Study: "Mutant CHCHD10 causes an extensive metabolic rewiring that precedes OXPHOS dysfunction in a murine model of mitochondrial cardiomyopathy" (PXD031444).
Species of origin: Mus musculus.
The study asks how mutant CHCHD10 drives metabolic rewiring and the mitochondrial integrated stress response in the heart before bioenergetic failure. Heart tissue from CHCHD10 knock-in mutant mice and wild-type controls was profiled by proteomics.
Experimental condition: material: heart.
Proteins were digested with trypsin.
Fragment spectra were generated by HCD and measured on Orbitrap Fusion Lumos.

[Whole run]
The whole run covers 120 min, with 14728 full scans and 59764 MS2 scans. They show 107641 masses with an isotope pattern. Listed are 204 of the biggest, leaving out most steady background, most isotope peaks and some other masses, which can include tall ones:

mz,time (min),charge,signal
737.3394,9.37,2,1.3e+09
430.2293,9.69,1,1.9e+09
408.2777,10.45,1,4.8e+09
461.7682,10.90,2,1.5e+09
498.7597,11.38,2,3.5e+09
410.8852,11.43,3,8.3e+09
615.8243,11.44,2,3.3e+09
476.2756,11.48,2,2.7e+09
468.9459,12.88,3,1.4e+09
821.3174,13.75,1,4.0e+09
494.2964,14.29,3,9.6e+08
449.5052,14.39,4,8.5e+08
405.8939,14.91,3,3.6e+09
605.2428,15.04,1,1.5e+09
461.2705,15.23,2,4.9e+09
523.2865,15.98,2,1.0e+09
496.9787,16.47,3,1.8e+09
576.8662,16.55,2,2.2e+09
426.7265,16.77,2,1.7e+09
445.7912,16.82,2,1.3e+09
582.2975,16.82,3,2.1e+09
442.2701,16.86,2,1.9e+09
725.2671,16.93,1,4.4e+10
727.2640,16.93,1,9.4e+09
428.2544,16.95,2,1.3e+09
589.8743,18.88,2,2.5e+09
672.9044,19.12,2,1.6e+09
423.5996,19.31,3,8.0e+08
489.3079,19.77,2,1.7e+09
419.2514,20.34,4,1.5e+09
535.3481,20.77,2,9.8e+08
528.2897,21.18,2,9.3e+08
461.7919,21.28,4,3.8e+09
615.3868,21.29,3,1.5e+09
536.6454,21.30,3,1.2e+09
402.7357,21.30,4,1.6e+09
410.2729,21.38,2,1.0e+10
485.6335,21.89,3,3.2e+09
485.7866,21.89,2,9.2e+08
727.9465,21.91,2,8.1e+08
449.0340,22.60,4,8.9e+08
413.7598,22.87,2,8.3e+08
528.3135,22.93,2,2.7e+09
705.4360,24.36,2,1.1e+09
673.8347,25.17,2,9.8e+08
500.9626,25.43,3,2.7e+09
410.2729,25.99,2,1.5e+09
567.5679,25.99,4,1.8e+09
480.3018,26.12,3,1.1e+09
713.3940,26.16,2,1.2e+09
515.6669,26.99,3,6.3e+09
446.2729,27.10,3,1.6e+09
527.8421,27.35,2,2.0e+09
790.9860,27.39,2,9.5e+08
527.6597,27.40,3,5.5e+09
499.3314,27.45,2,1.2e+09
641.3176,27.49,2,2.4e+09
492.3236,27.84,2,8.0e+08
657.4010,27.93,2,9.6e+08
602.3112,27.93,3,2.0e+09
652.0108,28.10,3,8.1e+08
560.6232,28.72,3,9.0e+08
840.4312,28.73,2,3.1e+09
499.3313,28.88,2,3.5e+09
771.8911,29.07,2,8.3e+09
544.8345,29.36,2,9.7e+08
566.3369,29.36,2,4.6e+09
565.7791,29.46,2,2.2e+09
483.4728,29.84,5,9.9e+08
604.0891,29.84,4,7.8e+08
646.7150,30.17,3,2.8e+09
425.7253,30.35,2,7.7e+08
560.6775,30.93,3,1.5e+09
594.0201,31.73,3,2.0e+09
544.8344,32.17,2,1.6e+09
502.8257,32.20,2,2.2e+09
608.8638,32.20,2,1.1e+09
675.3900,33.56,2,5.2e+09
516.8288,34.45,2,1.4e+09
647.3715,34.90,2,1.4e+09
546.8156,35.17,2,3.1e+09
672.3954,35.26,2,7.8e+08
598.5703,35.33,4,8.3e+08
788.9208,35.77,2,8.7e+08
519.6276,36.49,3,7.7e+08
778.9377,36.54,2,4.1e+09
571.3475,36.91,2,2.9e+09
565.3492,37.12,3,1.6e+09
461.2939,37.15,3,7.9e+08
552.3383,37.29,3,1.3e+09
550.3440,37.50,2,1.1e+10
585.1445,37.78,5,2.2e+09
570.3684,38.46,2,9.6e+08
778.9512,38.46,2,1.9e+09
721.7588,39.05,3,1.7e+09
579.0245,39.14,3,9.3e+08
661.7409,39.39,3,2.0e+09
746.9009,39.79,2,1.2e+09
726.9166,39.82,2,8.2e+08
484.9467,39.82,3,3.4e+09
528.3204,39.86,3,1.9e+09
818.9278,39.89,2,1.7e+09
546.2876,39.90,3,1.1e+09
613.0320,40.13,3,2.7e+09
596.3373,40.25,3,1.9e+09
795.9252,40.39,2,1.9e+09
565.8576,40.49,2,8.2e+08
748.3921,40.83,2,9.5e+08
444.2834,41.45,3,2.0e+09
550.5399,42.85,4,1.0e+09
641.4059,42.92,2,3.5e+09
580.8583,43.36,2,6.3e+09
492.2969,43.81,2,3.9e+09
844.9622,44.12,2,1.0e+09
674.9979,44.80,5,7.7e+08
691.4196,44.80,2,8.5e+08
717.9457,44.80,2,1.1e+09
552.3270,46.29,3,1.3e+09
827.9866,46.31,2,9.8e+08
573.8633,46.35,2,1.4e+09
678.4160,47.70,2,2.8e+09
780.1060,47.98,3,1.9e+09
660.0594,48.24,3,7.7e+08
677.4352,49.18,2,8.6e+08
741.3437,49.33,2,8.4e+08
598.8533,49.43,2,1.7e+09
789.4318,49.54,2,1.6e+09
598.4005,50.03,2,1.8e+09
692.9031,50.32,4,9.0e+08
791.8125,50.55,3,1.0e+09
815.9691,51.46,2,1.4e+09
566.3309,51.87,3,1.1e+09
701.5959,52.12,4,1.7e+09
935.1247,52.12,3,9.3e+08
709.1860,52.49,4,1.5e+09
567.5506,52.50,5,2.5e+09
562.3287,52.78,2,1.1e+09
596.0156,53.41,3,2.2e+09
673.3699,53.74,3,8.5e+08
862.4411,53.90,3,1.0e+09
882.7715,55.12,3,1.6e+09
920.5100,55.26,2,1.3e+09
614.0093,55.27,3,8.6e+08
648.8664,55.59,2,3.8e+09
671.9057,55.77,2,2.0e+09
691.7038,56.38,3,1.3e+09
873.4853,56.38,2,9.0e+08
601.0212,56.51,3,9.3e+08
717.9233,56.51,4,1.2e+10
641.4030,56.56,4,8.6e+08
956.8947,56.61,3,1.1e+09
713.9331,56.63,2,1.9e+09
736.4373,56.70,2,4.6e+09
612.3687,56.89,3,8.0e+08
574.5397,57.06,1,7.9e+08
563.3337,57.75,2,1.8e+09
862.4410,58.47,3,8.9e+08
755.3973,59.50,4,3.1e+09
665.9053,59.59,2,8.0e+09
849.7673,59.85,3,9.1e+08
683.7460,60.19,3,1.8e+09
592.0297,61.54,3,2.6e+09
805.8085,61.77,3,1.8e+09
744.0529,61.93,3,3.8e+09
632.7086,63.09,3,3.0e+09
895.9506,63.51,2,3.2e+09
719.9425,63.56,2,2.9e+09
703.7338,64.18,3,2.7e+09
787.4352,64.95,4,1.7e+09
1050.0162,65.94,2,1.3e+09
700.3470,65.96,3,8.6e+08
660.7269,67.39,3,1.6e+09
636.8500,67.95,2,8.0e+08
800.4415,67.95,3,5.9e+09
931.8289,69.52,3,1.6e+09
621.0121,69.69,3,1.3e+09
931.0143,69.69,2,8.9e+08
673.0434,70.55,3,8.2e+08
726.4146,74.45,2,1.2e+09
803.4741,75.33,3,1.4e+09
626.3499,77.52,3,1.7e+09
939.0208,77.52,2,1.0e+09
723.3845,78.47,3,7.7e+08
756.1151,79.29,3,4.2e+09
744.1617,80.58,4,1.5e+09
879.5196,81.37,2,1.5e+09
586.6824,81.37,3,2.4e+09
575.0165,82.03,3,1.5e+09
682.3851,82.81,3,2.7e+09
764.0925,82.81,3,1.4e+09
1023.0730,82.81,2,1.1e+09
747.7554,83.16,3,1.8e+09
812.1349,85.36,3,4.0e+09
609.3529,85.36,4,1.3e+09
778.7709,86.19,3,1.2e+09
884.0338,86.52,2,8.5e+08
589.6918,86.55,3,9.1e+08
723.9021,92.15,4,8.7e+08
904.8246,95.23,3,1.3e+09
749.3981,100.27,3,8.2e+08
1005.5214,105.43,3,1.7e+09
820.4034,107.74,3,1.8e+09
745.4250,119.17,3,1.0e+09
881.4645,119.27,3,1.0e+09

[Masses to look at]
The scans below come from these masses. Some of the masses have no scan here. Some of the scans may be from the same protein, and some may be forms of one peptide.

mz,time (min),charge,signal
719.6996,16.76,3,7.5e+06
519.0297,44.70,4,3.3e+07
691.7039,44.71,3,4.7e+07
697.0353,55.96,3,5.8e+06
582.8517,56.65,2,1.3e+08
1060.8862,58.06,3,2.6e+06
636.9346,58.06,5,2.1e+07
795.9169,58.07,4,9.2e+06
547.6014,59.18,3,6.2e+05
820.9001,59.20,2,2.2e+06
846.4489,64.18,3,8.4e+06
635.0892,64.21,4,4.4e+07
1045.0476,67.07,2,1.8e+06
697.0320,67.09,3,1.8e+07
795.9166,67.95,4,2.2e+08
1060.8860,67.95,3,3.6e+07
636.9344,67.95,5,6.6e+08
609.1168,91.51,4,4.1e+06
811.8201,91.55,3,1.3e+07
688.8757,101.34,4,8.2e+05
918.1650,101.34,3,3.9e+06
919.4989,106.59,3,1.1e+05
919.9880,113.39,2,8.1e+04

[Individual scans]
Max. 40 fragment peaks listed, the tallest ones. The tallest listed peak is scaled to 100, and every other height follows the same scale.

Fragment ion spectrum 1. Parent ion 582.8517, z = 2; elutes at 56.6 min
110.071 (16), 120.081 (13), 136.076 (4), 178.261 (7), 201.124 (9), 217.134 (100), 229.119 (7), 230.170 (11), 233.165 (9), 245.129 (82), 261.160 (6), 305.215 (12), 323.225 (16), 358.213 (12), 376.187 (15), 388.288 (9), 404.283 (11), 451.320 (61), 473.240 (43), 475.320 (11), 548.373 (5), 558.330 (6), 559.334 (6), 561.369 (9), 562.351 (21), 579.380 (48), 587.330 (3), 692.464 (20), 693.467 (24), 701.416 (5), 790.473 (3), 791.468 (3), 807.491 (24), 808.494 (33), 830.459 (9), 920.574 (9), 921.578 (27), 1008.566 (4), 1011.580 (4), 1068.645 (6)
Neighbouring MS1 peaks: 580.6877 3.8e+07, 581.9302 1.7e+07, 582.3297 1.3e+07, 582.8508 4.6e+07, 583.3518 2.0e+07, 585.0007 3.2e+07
Putative IDs: {"PFLDIQK[+304.2071]": "99%"}
Annotation:
mz,ion
217.134,a2
245.129,b2
451.320,y1
579.380,y2
473.240,b4
807.491,y4
562.351,y2-NH3
692.464,y3
376.187,internal FLD
120.081,F immonium
358.213,b3
305.215,whole tag
201.124,internal LD-CO
920.574,y5
233.165,internal FL-CO
561.369,y2-H2O
229.119,internal LD
261.160,internal FL

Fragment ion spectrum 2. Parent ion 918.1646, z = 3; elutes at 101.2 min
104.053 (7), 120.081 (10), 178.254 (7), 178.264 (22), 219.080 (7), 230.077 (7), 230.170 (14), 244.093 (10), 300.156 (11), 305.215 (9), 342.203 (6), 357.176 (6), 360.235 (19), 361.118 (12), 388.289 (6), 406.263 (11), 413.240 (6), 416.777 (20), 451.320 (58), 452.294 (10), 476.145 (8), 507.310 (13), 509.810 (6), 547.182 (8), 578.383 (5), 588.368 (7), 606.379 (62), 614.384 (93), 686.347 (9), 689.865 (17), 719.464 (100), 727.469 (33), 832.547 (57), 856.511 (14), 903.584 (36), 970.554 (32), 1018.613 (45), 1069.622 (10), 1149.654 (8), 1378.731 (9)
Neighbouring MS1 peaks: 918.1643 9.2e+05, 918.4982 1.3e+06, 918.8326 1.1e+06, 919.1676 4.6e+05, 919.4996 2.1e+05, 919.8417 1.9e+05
Putative IDs: {"[+304.2071]-TTVLLADMNDFGTVNEIYK[+304.2071]": "99%"}
Annotation:
mz,ion
719.464,b4
614.384,y2
606.379,b3
451.320,y1
832.547,b5
1018.613,b7
903.584,b6
727.469,y3
970.554,y5
856.511,y4
507.310,b2
361.118,internal DMN
300.156,internal LAD
406.263,b1
244.093,internal NE
1069.622,y6
120.081,F immonium
305.215,whole tag
1378.731,b10
476.145,internal DMND
1149.654,b8
588.368,b3-H2O
230.077,internal ND
104.053,M immonium
357.176,internal NEI
413.240,internal LLAD
578.383,a3

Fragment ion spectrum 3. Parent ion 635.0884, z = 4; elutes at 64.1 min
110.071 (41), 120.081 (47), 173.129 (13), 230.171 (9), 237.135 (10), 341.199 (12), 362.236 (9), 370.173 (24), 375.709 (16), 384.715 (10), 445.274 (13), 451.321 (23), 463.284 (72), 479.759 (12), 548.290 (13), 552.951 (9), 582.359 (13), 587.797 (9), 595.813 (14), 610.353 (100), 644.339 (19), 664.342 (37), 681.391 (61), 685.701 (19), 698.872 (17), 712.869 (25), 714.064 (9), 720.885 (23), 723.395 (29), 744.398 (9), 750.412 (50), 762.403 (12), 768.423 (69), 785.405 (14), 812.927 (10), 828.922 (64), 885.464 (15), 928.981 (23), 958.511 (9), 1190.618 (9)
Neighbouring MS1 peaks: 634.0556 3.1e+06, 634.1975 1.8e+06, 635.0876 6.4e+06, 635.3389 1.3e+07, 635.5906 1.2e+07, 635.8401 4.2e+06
Putative IDs: {"[+304.2071]-GTFASLSELHC[+57.0215]DK[+304.2071]LHVD": "99%"}
Annotation:
mz,ion
610.353,b3
463.284,b2
768.423,b5
828.922,y11(2+)
681.391,b4
750.412,b5-H2O
120.081,F immonium
110.071,H immonium
664.342,y8(2+)
723.395,b14(3+)
370.173,y3
928.981,y13(2+)
720.885,y9(2+)
685.701,b13(3+)
885.464,y12(2+)
595.813,y7(2+)
785.405,y10(2+)
445.274,b2-H2O
582.359,a3
237.135,internal HV
1190.618,y7
552.951,y11(3+)
362.236,b1

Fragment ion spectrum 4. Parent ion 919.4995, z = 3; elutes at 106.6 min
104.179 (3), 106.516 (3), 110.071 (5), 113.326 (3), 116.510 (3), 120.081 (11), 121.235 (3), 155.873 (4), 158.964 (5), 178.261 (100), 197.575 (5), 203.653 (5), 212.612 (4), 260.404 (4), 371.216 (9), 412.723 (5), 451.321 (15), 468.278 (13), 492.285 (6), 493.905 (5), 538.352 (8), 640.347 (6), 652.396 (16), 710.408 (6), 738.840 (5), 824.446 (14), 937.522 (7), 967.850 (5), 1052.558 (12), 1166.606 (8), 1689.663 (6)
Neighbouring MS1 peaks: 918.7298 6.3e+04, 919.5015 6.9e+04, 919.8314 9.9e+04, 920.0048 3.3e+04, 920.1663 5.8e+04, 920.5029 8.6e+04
Putative IDs: {"[+304.2071]-YIENLDNLTFTESFLNSK[+304.2071]": "90%"}
Annotation:
mz,ion
652.396,y3
451.321,y1
824.446,b4
468.278,b1
1052.558,b6
120.081,F immonium
1166.606,b7
538.352,y2
937.522,b5
710.408,b3

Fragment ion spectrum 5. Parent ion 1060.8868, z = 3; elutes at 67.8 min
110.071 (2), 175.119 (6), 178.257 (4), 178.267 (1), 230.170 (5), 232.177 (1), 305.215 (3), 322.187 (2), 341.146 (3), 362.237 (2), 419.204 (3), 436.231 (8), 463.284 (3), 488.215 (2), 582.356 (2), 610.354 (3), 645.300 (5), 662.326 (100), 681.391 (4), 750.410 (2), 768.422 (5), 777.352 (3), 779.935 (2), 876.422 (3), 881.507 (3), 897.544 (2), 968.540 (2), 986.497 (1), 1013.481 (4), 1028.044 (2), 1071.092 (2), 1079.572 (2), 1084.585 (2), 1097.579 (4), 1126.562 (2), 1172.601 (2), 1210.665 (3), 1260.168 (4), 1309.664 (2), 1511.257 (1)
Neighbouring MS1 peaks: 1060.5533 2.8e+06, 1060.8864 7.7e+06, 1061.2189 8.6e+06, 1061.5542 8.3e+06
Compared with scan 3, this peptide measures about 643.31 Da heavier. The peaks in common include that scan's b1, b2, b3, b4 and b5. Shifted by that mass: that scan's y3 to 1013.481 (y8 here).
Putative IDs: {"[+304.2071]-GTFASLSELHC[+57.0215]DK[+304.2071]LHVDPENFR": "99%"}
Annotation:
mz,ion
662.326,y5
436.231,y3
175.119,y1
645.300,y5-NH3
768.422,b5
1097.579,b8
681.391,b4
1013.481,y8
1260.168,b17(2+)
777.352,y6
610.354,b3
463.284,b2
1210.665,b9
876.422,y7
881.507,b6
419.204,y3-NH3
341.146,internal PEN
305.215,whole tag
110.071,H immonium
1028.044,b13(2+)
362.237,b1
779.935,y10(2+)
488.215,internal PENF
582.356,a3
968.540,b7
322.187,y2
1079.572,b8-H2O
1126.562,y9
1084.585,b14(2+)
750.410,b5-H2O

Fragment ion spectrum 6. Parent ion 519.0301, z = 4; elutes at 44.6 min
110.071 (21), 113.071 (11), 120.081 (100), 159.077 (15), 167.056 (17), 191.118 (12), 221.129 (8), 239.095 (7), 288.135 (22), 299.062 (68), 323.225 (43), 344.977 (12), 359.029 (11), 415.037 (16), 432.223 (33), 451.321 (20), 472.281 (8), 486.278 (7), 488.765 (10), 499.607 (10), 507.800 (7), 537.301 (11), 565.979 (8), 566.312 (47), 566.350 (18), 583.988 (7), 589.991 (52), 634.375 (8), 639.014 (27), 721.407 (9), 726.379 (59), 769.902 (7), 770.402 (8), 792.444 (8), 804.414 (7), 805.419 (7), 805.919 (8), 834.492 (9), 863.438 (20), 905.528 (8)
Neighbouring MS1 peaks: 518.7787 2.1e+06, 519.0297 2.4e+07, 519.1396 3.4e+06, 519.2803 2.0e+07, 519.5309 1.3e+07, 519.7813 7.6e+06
Compared with scan 3, the neutral mass is about 464.23 Da lighter. Moved by the same mass, divided by the ion's charge: scan 3's y7 to 726.379 (y3 here), y8(2+) to 432.223 (y4(2+) here), y9(2+) to 488.765 (y5(2+) here).
Putative IDs: {"[+304.2071]-GTFASLSELHC[+57.0215]DK[+304.2071]": "99%"}
Annotation:
mz,ion
120.081,F immonium
726.379,y3
432.223,y4(2+)
110.071,H immonium
863.438,y4
451.321,y1
566.350,y2
488.765,y5(2+)
805.919,y11(2+)

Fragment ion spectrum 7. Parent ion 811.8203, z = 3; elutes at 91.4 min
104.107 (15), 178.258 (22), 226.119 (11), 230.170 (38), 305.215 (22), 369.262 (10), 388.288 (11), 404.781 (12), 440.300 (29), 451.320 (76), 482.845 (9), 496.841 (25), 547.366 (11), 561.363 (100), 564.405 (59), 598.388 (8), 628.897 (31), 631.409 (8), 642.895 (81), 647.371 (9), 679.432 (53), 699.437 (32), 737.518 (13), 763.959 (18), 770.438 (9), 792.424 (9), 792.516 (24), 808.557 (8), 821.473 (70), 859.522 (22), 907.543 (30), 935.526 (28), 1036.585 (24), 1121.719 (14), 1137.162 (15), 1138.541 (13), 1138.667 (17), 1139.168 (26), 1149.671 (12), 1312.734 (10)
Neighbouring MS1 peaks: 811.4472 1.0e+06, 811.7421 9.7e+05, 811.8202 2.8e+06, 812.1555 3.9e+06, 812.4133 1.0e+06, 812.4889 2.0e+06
Putative IDs: {"[+304.2071]-K[+304.2071]AALEYLEDIDLK[+304.2071]": "99%"}
Annotation:
mz,ion
561.363,b5(2+)
642.895,b6(2+)
451.320,y1
821.473,b9(2+)
564.405,y2
679.432,y3
699.437,b7(2+)
907.543,y5
440.300,b3(2+)
935.526,b11(2+)
496.841,b4(2+)
792.516,y4
1036.585,y6
305.215,whole tag
763.959,b8(2+)
1121.719,b5
737.518,b1
404.781,b2(2+)
1149.671,y7
369.262,b1(2+)
1312.734,y8
808.557,b2

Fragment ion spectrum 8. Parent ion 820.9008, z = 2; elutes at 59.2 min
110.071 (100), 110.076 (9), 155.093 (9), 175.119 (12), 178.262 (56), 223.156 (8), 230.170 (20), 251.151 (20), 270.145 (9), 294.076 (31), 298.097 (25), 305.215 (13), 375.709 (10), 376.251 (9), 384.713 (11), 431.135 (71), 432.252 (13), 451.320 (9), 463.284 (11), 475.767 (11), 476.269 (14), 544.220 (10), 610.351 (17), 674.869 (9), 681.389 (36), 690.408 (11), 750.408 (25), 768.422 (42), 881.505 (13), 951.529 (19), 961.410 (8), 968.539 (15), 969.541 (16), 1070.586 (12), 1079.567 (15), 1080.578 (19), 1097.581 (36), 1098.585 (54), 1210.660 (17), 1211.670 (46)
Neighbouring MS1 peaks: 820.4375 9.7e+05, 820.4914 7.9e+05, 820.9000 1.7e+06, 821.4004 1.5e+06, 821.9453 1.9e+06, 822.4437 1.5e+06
Relative to scan 3, the neutral mass is about 896.54 Da lighter. Recurring here: that scan's b2, b3, b4 and b5. Shifted by that mass: scan 3's y7 to 294.076 (y2 here).
Putative IDs: {"[+304.2071]-GTFASLSELHC[+57.0215]D": "99%"}
Annotation:
mz,ion
110.071,H immonium
431.135,y3
768.422,b5
681.389,b4
1097.581,b8
294.076,y2
750.408,b5-H2O
298.097,internal HC[+57.0215]
251.151,internal LH
1080.578,b8-H2O isotope
1210.660,b9
610.351,b3
969.541,b7 isotope
1079.567,b8-H2O
968.539,b7
305.215,whole tag
881.505,b6
463.284,b2
544.220,y4
223.156,internal LH-CO

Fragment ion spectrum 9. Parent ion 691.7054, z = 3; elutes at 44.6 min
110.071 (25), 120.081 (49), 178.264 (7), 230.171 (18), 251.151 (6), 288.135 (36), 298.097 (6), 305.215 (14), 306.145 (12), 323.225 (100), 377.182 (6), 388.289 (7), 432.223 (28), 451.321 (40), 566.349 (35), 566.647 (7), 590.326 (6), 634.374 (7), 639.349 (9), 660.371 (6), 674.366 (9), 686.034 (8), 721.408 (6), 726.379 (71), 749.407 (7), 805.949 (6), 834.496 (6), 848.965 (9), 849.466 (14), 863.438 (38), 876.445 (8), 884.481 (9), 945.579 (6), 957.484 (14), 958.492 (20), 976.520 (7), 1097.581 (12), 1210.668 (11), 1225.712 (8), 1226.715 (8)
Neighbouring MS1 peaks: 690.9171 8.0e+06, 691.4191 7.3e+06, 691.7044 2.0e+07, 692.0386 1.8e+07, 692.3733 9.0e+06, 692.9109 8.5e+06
Same neutral mass as scan 6, in a different charge state and at about the same time. Recurring here: scan 6's y1, y2, y3, y4 and y4(2+).
Putative IDs: {"[+304.2071]-GTFASLSELHC[+57.0215]DK[+304.2071]": "90%"}
Annotation:
mz,ion
726.379,y3
120.081,F immonium
451.321,y1
863.438,y4
288.135,internal FAS-H2O
566.349,y2
432.223,y4(2+)
110.071,H immonium
305.215,whole tag
1097.581,b8
306.145,internal FAS
1210.668,b9
674.366,b10(2+)
686.034,prec-NH3(3+)
976.520,y5
251.151,internal LH
298.097,internal HC[+57.0215]

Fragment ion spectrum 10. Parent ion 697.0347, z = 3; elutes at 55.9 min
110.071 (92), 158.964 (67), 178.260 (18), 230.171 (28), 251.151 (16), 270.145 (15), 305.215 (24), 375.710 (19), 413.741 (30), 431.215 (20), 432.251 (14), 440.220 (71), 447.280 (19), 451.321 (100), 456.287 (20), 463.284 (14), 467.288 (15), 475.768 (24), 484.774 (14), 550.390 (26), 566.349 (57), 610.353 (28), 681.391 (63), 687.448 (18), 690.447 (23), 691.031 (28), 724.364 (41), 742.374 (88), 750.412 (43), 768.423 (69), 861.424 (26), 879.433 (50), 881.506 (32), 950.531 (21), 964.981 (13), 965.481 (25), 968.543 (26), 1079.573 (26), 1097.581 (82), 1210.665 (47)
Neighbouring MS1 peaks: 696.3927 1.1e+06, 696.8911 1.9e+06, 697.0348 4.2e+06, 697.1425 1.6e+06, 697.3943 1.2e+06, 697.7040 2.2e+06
Compared with scan 9, the neutral mass is about 15.99 Da heavier. The peaks in common include that scan's b8, b9, y1 and y2. Moved by the same mass, divided by the ion's charge: scan 9's y4 to 879.433, y4(2+) to 440.220.
Putative IDs: {"[+304.2071]-GTFASLSELH[+15.9949]C[+57.0215]DK[+304.2071]": "70%"}
Annotation:
mz,ion
451.321,y1
110.071,H immonium
1097.581,b8
440.220,y4(2+)
768.423,b5
681.391,b4
566.349,y2
879.433,y4
1210.665,b9
750.412,b5-H2O
881.506,b6
610.353,b3
691.031,prec-H2O(3+)
1079.573,b8-H2O
861.424,y4-H2O
968.543,b7
305.215,whole tag
950.531,b7-H2O
431.215,y4-H2O(2+)
463.284,b2

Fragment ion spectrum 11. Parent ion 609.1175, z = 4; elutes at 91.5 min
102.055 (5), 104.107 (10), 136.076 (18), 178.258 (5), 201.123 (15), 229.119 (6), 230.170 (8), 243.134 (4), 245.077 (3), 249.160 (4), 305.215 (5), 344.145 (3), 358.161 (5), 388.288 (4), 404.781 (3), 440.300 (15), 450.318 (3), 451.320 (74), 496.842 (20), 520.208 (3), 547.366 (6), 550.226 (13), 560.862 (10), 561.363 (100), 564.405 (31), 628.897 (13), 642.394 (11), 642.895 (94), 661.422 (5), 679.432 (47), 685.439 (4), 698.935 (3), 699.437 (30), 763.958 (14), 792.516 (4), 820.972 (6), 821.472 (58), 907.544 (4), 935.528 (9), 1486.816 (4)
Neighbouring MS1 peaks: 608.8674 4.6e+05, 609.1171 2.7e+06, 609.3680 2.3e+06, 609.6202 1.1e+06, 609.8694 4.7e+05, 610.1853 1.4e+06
The same neutral mass as scan 7, at another charge and at about the same time. Recurring here: that scan's b8(2+), b9(2+), b11(2+), y1, y2, y3, y4 and y5.
Putative IDs: {"[+304.2071]-K[+304.2071]AALEYLEDIDLK[+304.2071]": "99%"}
Annotation:
mz,ion
561.363,b5(2+)
642.895,b6(2+)
451.320,y1
821.472,b9(2+)
679.432,y3
564.405,y2
699.437,b7(2+)
496.842,b4(2+)
136.076,Y immonium
201.123,internal DI-CO
440.300,b3(2+)
763.958,b8(2+)
935.528,b11(2+)
229.119,internal DI
358.161,internal LED
305.215,whole tag
102.055,E immonium
661.422,y3-H2O
907.544,y5
243.134,internal LE
792.516,y4
404.781,b2(2+)
245.077,internal ED
344.145,internal DID

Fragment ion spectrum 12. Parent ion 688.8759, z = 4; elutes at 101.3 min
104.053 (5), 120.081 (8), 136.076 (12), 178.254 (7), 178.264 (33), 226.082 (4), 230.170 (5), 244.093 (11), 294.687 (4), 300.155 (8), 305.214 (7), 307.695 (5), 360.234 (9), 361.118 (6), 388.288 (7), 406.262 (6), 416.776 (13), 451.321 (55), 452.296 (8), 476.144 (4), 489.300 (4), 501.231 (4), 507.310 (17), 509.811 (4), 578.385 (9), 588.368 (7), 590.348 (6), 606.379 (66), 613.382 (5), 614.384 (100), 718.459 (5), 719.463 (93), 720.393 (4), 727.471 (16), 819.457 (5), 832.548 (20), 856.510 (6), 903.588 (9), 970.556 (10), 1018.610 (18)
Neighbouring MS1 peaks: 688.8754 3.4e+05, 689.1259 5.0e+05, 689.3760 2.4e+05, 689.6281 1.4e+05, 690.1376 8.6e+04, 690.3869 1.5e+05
The same neutral mass as scan 2, at another charge and at about the same time. The peaks in common include that scan's b5, b6, b7, y1, y2, y3, y4 and y5.
Putative IDs: {"[+304.2071]-TTVLLADMNDFGTVNEIYK[+304.2071]": "99%"}
Annotation:
mz,ion
614.384,y2
719.463,b4
606.379,b3
451.321,y1
832.548,b5
1018.610,b7
507.310,b2
727.471,y3
136.076,Y immonium
244.093,internal NE
970.556,y5
578.385,a3
903.588,b6
120.081,F immonium
300.155,internal LAD
305.214,whole tag
588.368,b3-H2O
361.118,internal DMN
856.510,y4
406.262,b1
307.695,y2(2+)
104.053,M immonium
226.082,internal NE-H2O
489.300,b2-H2O
476.144,internal DMND

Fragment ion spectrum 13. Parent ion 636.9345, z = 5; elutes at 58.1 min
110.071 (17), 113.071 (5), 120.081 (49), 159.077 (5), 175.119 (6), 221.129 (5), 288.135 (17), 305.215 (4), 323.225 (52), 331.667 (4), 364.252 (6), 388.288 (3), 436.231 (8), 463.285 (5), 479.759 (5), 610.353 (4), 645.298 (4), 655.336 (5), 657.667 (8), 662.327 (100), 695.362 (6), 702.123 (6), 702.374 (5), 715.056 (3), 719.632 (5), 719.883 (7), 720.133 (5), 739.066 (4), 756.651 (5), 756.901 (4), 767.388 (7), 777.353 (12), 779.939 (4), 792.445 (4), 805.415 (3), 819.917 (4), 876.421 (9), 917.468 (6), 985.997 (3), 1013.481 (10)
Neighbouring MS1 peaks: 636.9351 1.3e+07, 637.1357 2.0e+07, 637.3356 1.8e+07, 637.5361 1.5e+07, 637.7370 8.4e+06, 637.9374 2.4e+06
The same neutral mass as scan 5, in a different charge state, but 10 min earlier. Shared peaks include scan 5's b3, y1, y3, y5, y6, y7, y8 and y10(2+).
Putative IDs: {"[+304.2071]-GTFASLSELHC[+57.0215]DK[+304.2071]LHVDPENFR": "99%"}
Annotation:
mz,ion
662.327,y5
120.081,F immonium
110.071,H immonium
777.353,y6
1013.481,y8
876.421,y7
436.231,y3
657.667,y13(3+)
767.388,y16(3+)
695.362,y14(3+)
175.119,y1
917.468,y12(2+)
463.285,b2
159.077,internal AS
331.667,y5(2+)
610.353,b3
645.298,y5-NH3
779.939,y10(2+)
305.215,whole tag
985.997,y13(2+)

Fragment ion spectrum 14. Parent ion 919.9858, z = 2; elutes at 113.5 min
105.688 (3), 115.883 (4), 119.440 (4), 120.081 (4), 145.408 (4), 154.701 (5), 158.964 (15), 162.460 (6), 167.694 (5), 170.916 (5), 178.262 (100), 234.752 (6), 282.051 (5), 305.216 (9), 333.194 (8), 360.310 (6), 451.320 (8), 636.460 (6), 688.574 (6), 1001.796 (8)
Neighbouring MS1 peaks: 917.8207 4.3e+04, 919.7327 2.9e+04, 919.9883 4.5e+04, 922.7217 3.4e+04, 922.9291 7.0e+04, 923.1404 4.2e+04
Putative IDs: unknown

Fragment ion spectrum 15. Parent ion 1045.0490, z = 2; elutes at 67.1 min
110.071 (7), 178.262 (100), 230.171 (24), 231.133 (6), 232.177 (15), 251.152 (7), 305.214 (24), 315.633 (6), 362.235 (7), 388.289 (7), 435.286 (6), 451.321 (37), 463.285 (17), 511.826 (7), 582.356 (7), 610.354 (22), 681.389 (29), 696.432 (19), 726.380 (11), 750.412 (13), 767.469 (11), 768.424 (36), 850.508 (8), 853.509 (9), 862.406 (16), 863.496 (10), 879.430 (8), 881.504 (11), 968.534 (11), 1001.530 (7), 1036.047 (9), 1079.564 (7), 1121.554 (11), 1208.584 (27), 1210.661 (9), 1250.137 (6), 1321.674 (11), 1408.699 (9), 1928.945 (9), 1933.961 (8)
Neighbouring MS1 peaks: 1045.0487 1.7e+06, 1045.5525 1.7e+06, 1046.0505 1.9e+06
Compared with scan 9, the neutral mass is about 15.99 Da heavier. Recurring here: that scan's b9, y1 and y3. Shifted by that mass: scan 9's y4 to 879.430.
Putative IDs: {"[+304.2071]-GTFASLSELH[+15.9949]C[+57.0215]DK[+304.2071]": "90%"}
Annotation:
mz,ion
451.321,y1
768.424,b5
681.389,b4
1208.584,y7
305.214,whole tag
610.354,b3
463.285,b2
862.406,y4-NH3
750.412,b5-H2O
881.504,b6
968.534,b7
726.380,y3
1121.554,y6
1321.674,y8
863.496,b6-H2O
1210.661,b9
1408.699,y9
1036.047,prec-H2O(2+)
853.509,a6
879.430,y4
362.235,b1
582.356,a3
1079.564,b8-H2O
110.071,H immonium
435.286,a2

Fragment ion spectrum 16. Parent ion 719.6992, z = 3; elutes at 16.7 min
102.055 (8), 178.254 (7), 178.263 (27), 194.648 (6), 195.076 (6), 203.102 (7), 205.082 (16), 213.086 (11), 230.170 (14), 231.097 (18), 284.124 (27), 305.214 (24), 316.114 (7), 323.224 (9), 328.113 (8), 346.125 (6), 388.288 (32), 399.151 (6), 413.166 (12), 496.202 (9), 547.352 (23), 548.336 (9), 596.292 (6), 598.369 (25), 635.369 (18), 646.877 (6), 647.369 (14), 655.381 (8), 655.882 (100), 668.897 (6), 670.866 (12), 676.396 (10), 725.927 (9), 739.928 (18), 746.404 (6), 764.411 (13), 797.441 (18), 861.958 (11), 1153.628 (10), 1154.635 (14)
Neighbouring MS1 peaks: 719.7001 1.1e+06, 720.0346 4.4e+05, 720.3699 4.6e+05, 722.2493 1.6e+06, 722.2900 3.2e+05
Putative IDs: {"NK[+304.2071]ESK[+304.2071]DPADETEAD": "99%"}
Annotation:
mz,ion
655.882,b6(2+)
284.124,internal DPA
598.369,b5(2+)
305.214,whole tag
547.352,b2
231.097,internal ET
739.928,b8(2+)
635.369,internal SK[+304.2071]D
797.441,b9(2+)
205.082,y2
647.369,b6-NH3(2+)
764.411,internal ESK[+304.2071]D
413.166,internal PADE
213.086,internal DP
861.958,b10(2+)
676.396,b3
548.336,internal K[+304.2071]D
328.113,internal DET-H2O
102.055,E immonium
203.102,internal ET-CO
316.114,y3-H2O
346.125,internal DET
646.877,b6-H2O(2+)
399.151,internal DPAD
746.404,b4-NH3

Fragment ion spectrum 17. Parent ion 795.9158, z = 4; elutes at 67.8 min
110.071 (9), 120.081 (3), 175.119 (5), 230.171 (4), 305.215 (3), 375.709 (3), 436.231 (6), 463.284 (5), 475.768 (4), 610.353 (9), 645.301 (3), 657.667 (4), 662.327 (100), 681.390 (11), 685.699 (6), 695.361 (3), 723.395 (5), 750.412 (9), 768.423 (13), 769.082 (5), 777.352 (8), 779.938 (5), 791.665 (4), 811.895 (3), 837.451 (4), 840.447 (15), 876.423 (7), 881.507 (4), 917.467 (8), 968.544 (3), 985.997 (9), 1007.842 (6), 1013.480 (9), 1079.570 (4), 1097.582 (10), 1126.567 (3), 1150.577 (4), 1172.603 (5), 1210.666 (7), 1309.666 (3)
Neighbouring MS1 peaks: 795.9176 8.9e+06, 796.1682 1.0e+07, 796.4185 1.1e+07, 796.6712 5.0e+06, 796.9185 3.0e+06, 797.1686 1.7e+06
Same neutral mass as scan 13, at another charge, but 10 min later. Recurring here: scan 13's y6, y7, y8, y10(2+), y12(2+), y13(2+), y13(3+) and y14(3+).
Putative IDs: {"[+304.2071]-GTFASLSELHC[+57.0215]DK[+304.2071]LHVDPENFR": "99%"}
Annotation:
mz,ion
662.327,y5
840.447,b17(3+)
768.423,b5
681.390,b4
1097.582,b8
985.997,y13(2+)
610.353,b3
1013.480,y8
750.412,b5-H2O
110.071,H immonium
777.352,y6
917.467,y12(2+)
876.423,y7
1210.666,b9
436.231,y3
685.699,b13(3+)
463.284,b2
779.938,y10(2+)
723.395,b14(3+)
175.119,y1
769.082,b15(3+)
881.507,b6
791.665,prec-NH3(4+)
837.451,y11(2+)
1079.570,b8-H2O
1150.577,y16(2+)
657.667,y13(3+)
645.301,y5-NH3
811.895,b12(2+)
1126.567,y9
968.544,b7
120.081,F immonium
305.215,whole tag
695.361,y14(3+)

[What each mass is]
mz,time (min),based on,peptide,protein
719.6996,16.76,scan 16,NK[+304.2071]ESK[+304.2071]DPADETEAD,Stmn1
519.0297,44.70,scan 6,[+304.2071]-GTFASLSELHC[+57.0215]DK[+304.2071],Hbb-bs (or a close relative)
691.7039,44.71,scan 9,[+304.2071]-GTFASLSELHC[+57.0215]DK[+304.2071],Hbb-bs (or a close relative)
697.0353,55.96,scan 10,[+304.2071]-GTFASLSELH[+15.9949]C[+57.0215]DK[+304.2071] (uncertain),"Hbb-bs (or a close relative), if the peptide is right"
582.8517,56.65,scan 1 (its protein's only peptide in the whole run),PFLDIQK[+304.2071],Ndufs5 (rests on one peptide)
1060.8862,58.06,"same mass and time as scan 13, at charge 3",[+304.2071]-GTFASLSELHC[+57.0215]DK[+304.2071]LHVDPENFR,Hbb-bs (or a close relative)
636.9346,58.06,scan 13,[+304.2071]-GTFASLSELHC[+57.0215]DK[+304.2071]LHVDPENFR,Hbb-bs (or a close relative)
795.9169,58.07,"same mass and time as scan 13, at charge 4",[+304.2071]-GTFASLSELHC[+57.0215]DK[+304.2071]LHVDPENFR,Hbb-bs (or a close relative)
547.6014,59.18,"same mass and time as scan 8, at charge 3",[+304.2071]-GTFASLSELHC[+57.0215]D,Hbb-bs (or a close relative)
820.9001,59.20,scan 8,[+304.2071]-GTFASLSELHC[+57.0215]D,Hbb-bs (or a close relative)
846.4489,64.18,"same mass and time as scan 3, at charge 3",[+304.2071]-GTFASLSELHC[+57.0215]DK[+304.2071]LHVD,Hbb-bs (or a close relative)
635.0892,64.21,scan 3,[+304.2071]-GTFASLSELHC[+57.0215]DK[+304.2071]LHVD,Hbb-bs (or a close relative)
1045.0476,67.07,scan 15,[+304.2071]-GTFASLSELH[+15.9949]C[+57.0215]DK[+304.2071],Hbb-bs (or a close relative)
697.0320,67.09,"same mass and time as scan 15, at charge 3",[+304.2071]-GTFASLSELH[+15.9949]C[+57.0215]DK[+304.2071],Hbb-bs (or a close relative)
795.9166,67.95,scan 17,[+304.2071]-GTFASLSELHC[+57.0215]DK[+304.2071]LHVDPENFR,Hbb-bs (or a close relative)
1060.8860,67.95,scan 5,[+304.2071]-GTFASLSELHC[+57.0215]DK[+304.2071]LHVDPENFR,Hbb-bs (or a close relative)
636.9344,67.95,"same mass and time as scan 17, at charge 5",[+304.2071]-GTFASLSELHC[+57.0215]DK[+304.2071]LHVDPENFR,Hbb-bs (or a close relative)
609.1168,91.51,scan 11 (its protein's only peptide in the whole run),[+304.2071]-K[+304.2071]AALEYLEDIDLK[+304.2071],Prxl2a (rests on one peptide)
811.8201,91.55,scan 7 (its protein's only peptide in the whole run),[+304.2071]-K[+304.2071]AALEYLEDIDLK[+304.2071],Prxl2a (rests on one peptide)
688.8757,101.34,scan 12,[+304.2071]-TTVLLADMNDFGTVNEIYK[+304.2071],Rida
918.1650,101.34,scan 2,[+304.2071]-TTVLLADMNDFGTVNEIYK[+304.2071],Rida
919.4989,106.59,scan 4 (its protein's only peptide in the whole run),[+304.2071]-YIENLDNLTFTESFLNSK[+304.2071],Zfyve16 (rests on one peptide)
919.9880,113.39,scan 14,unknown,-

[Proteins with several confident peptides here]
- Scans 3, 5, 6, 8, 9, 13, 15 and 17: 4 peptides of Beta-globin (Hbb-bs, A8DUK4). These scans cover residues 84-105 of its 147 residues. Each could also come from a close relative. Scan 10 may belong here too.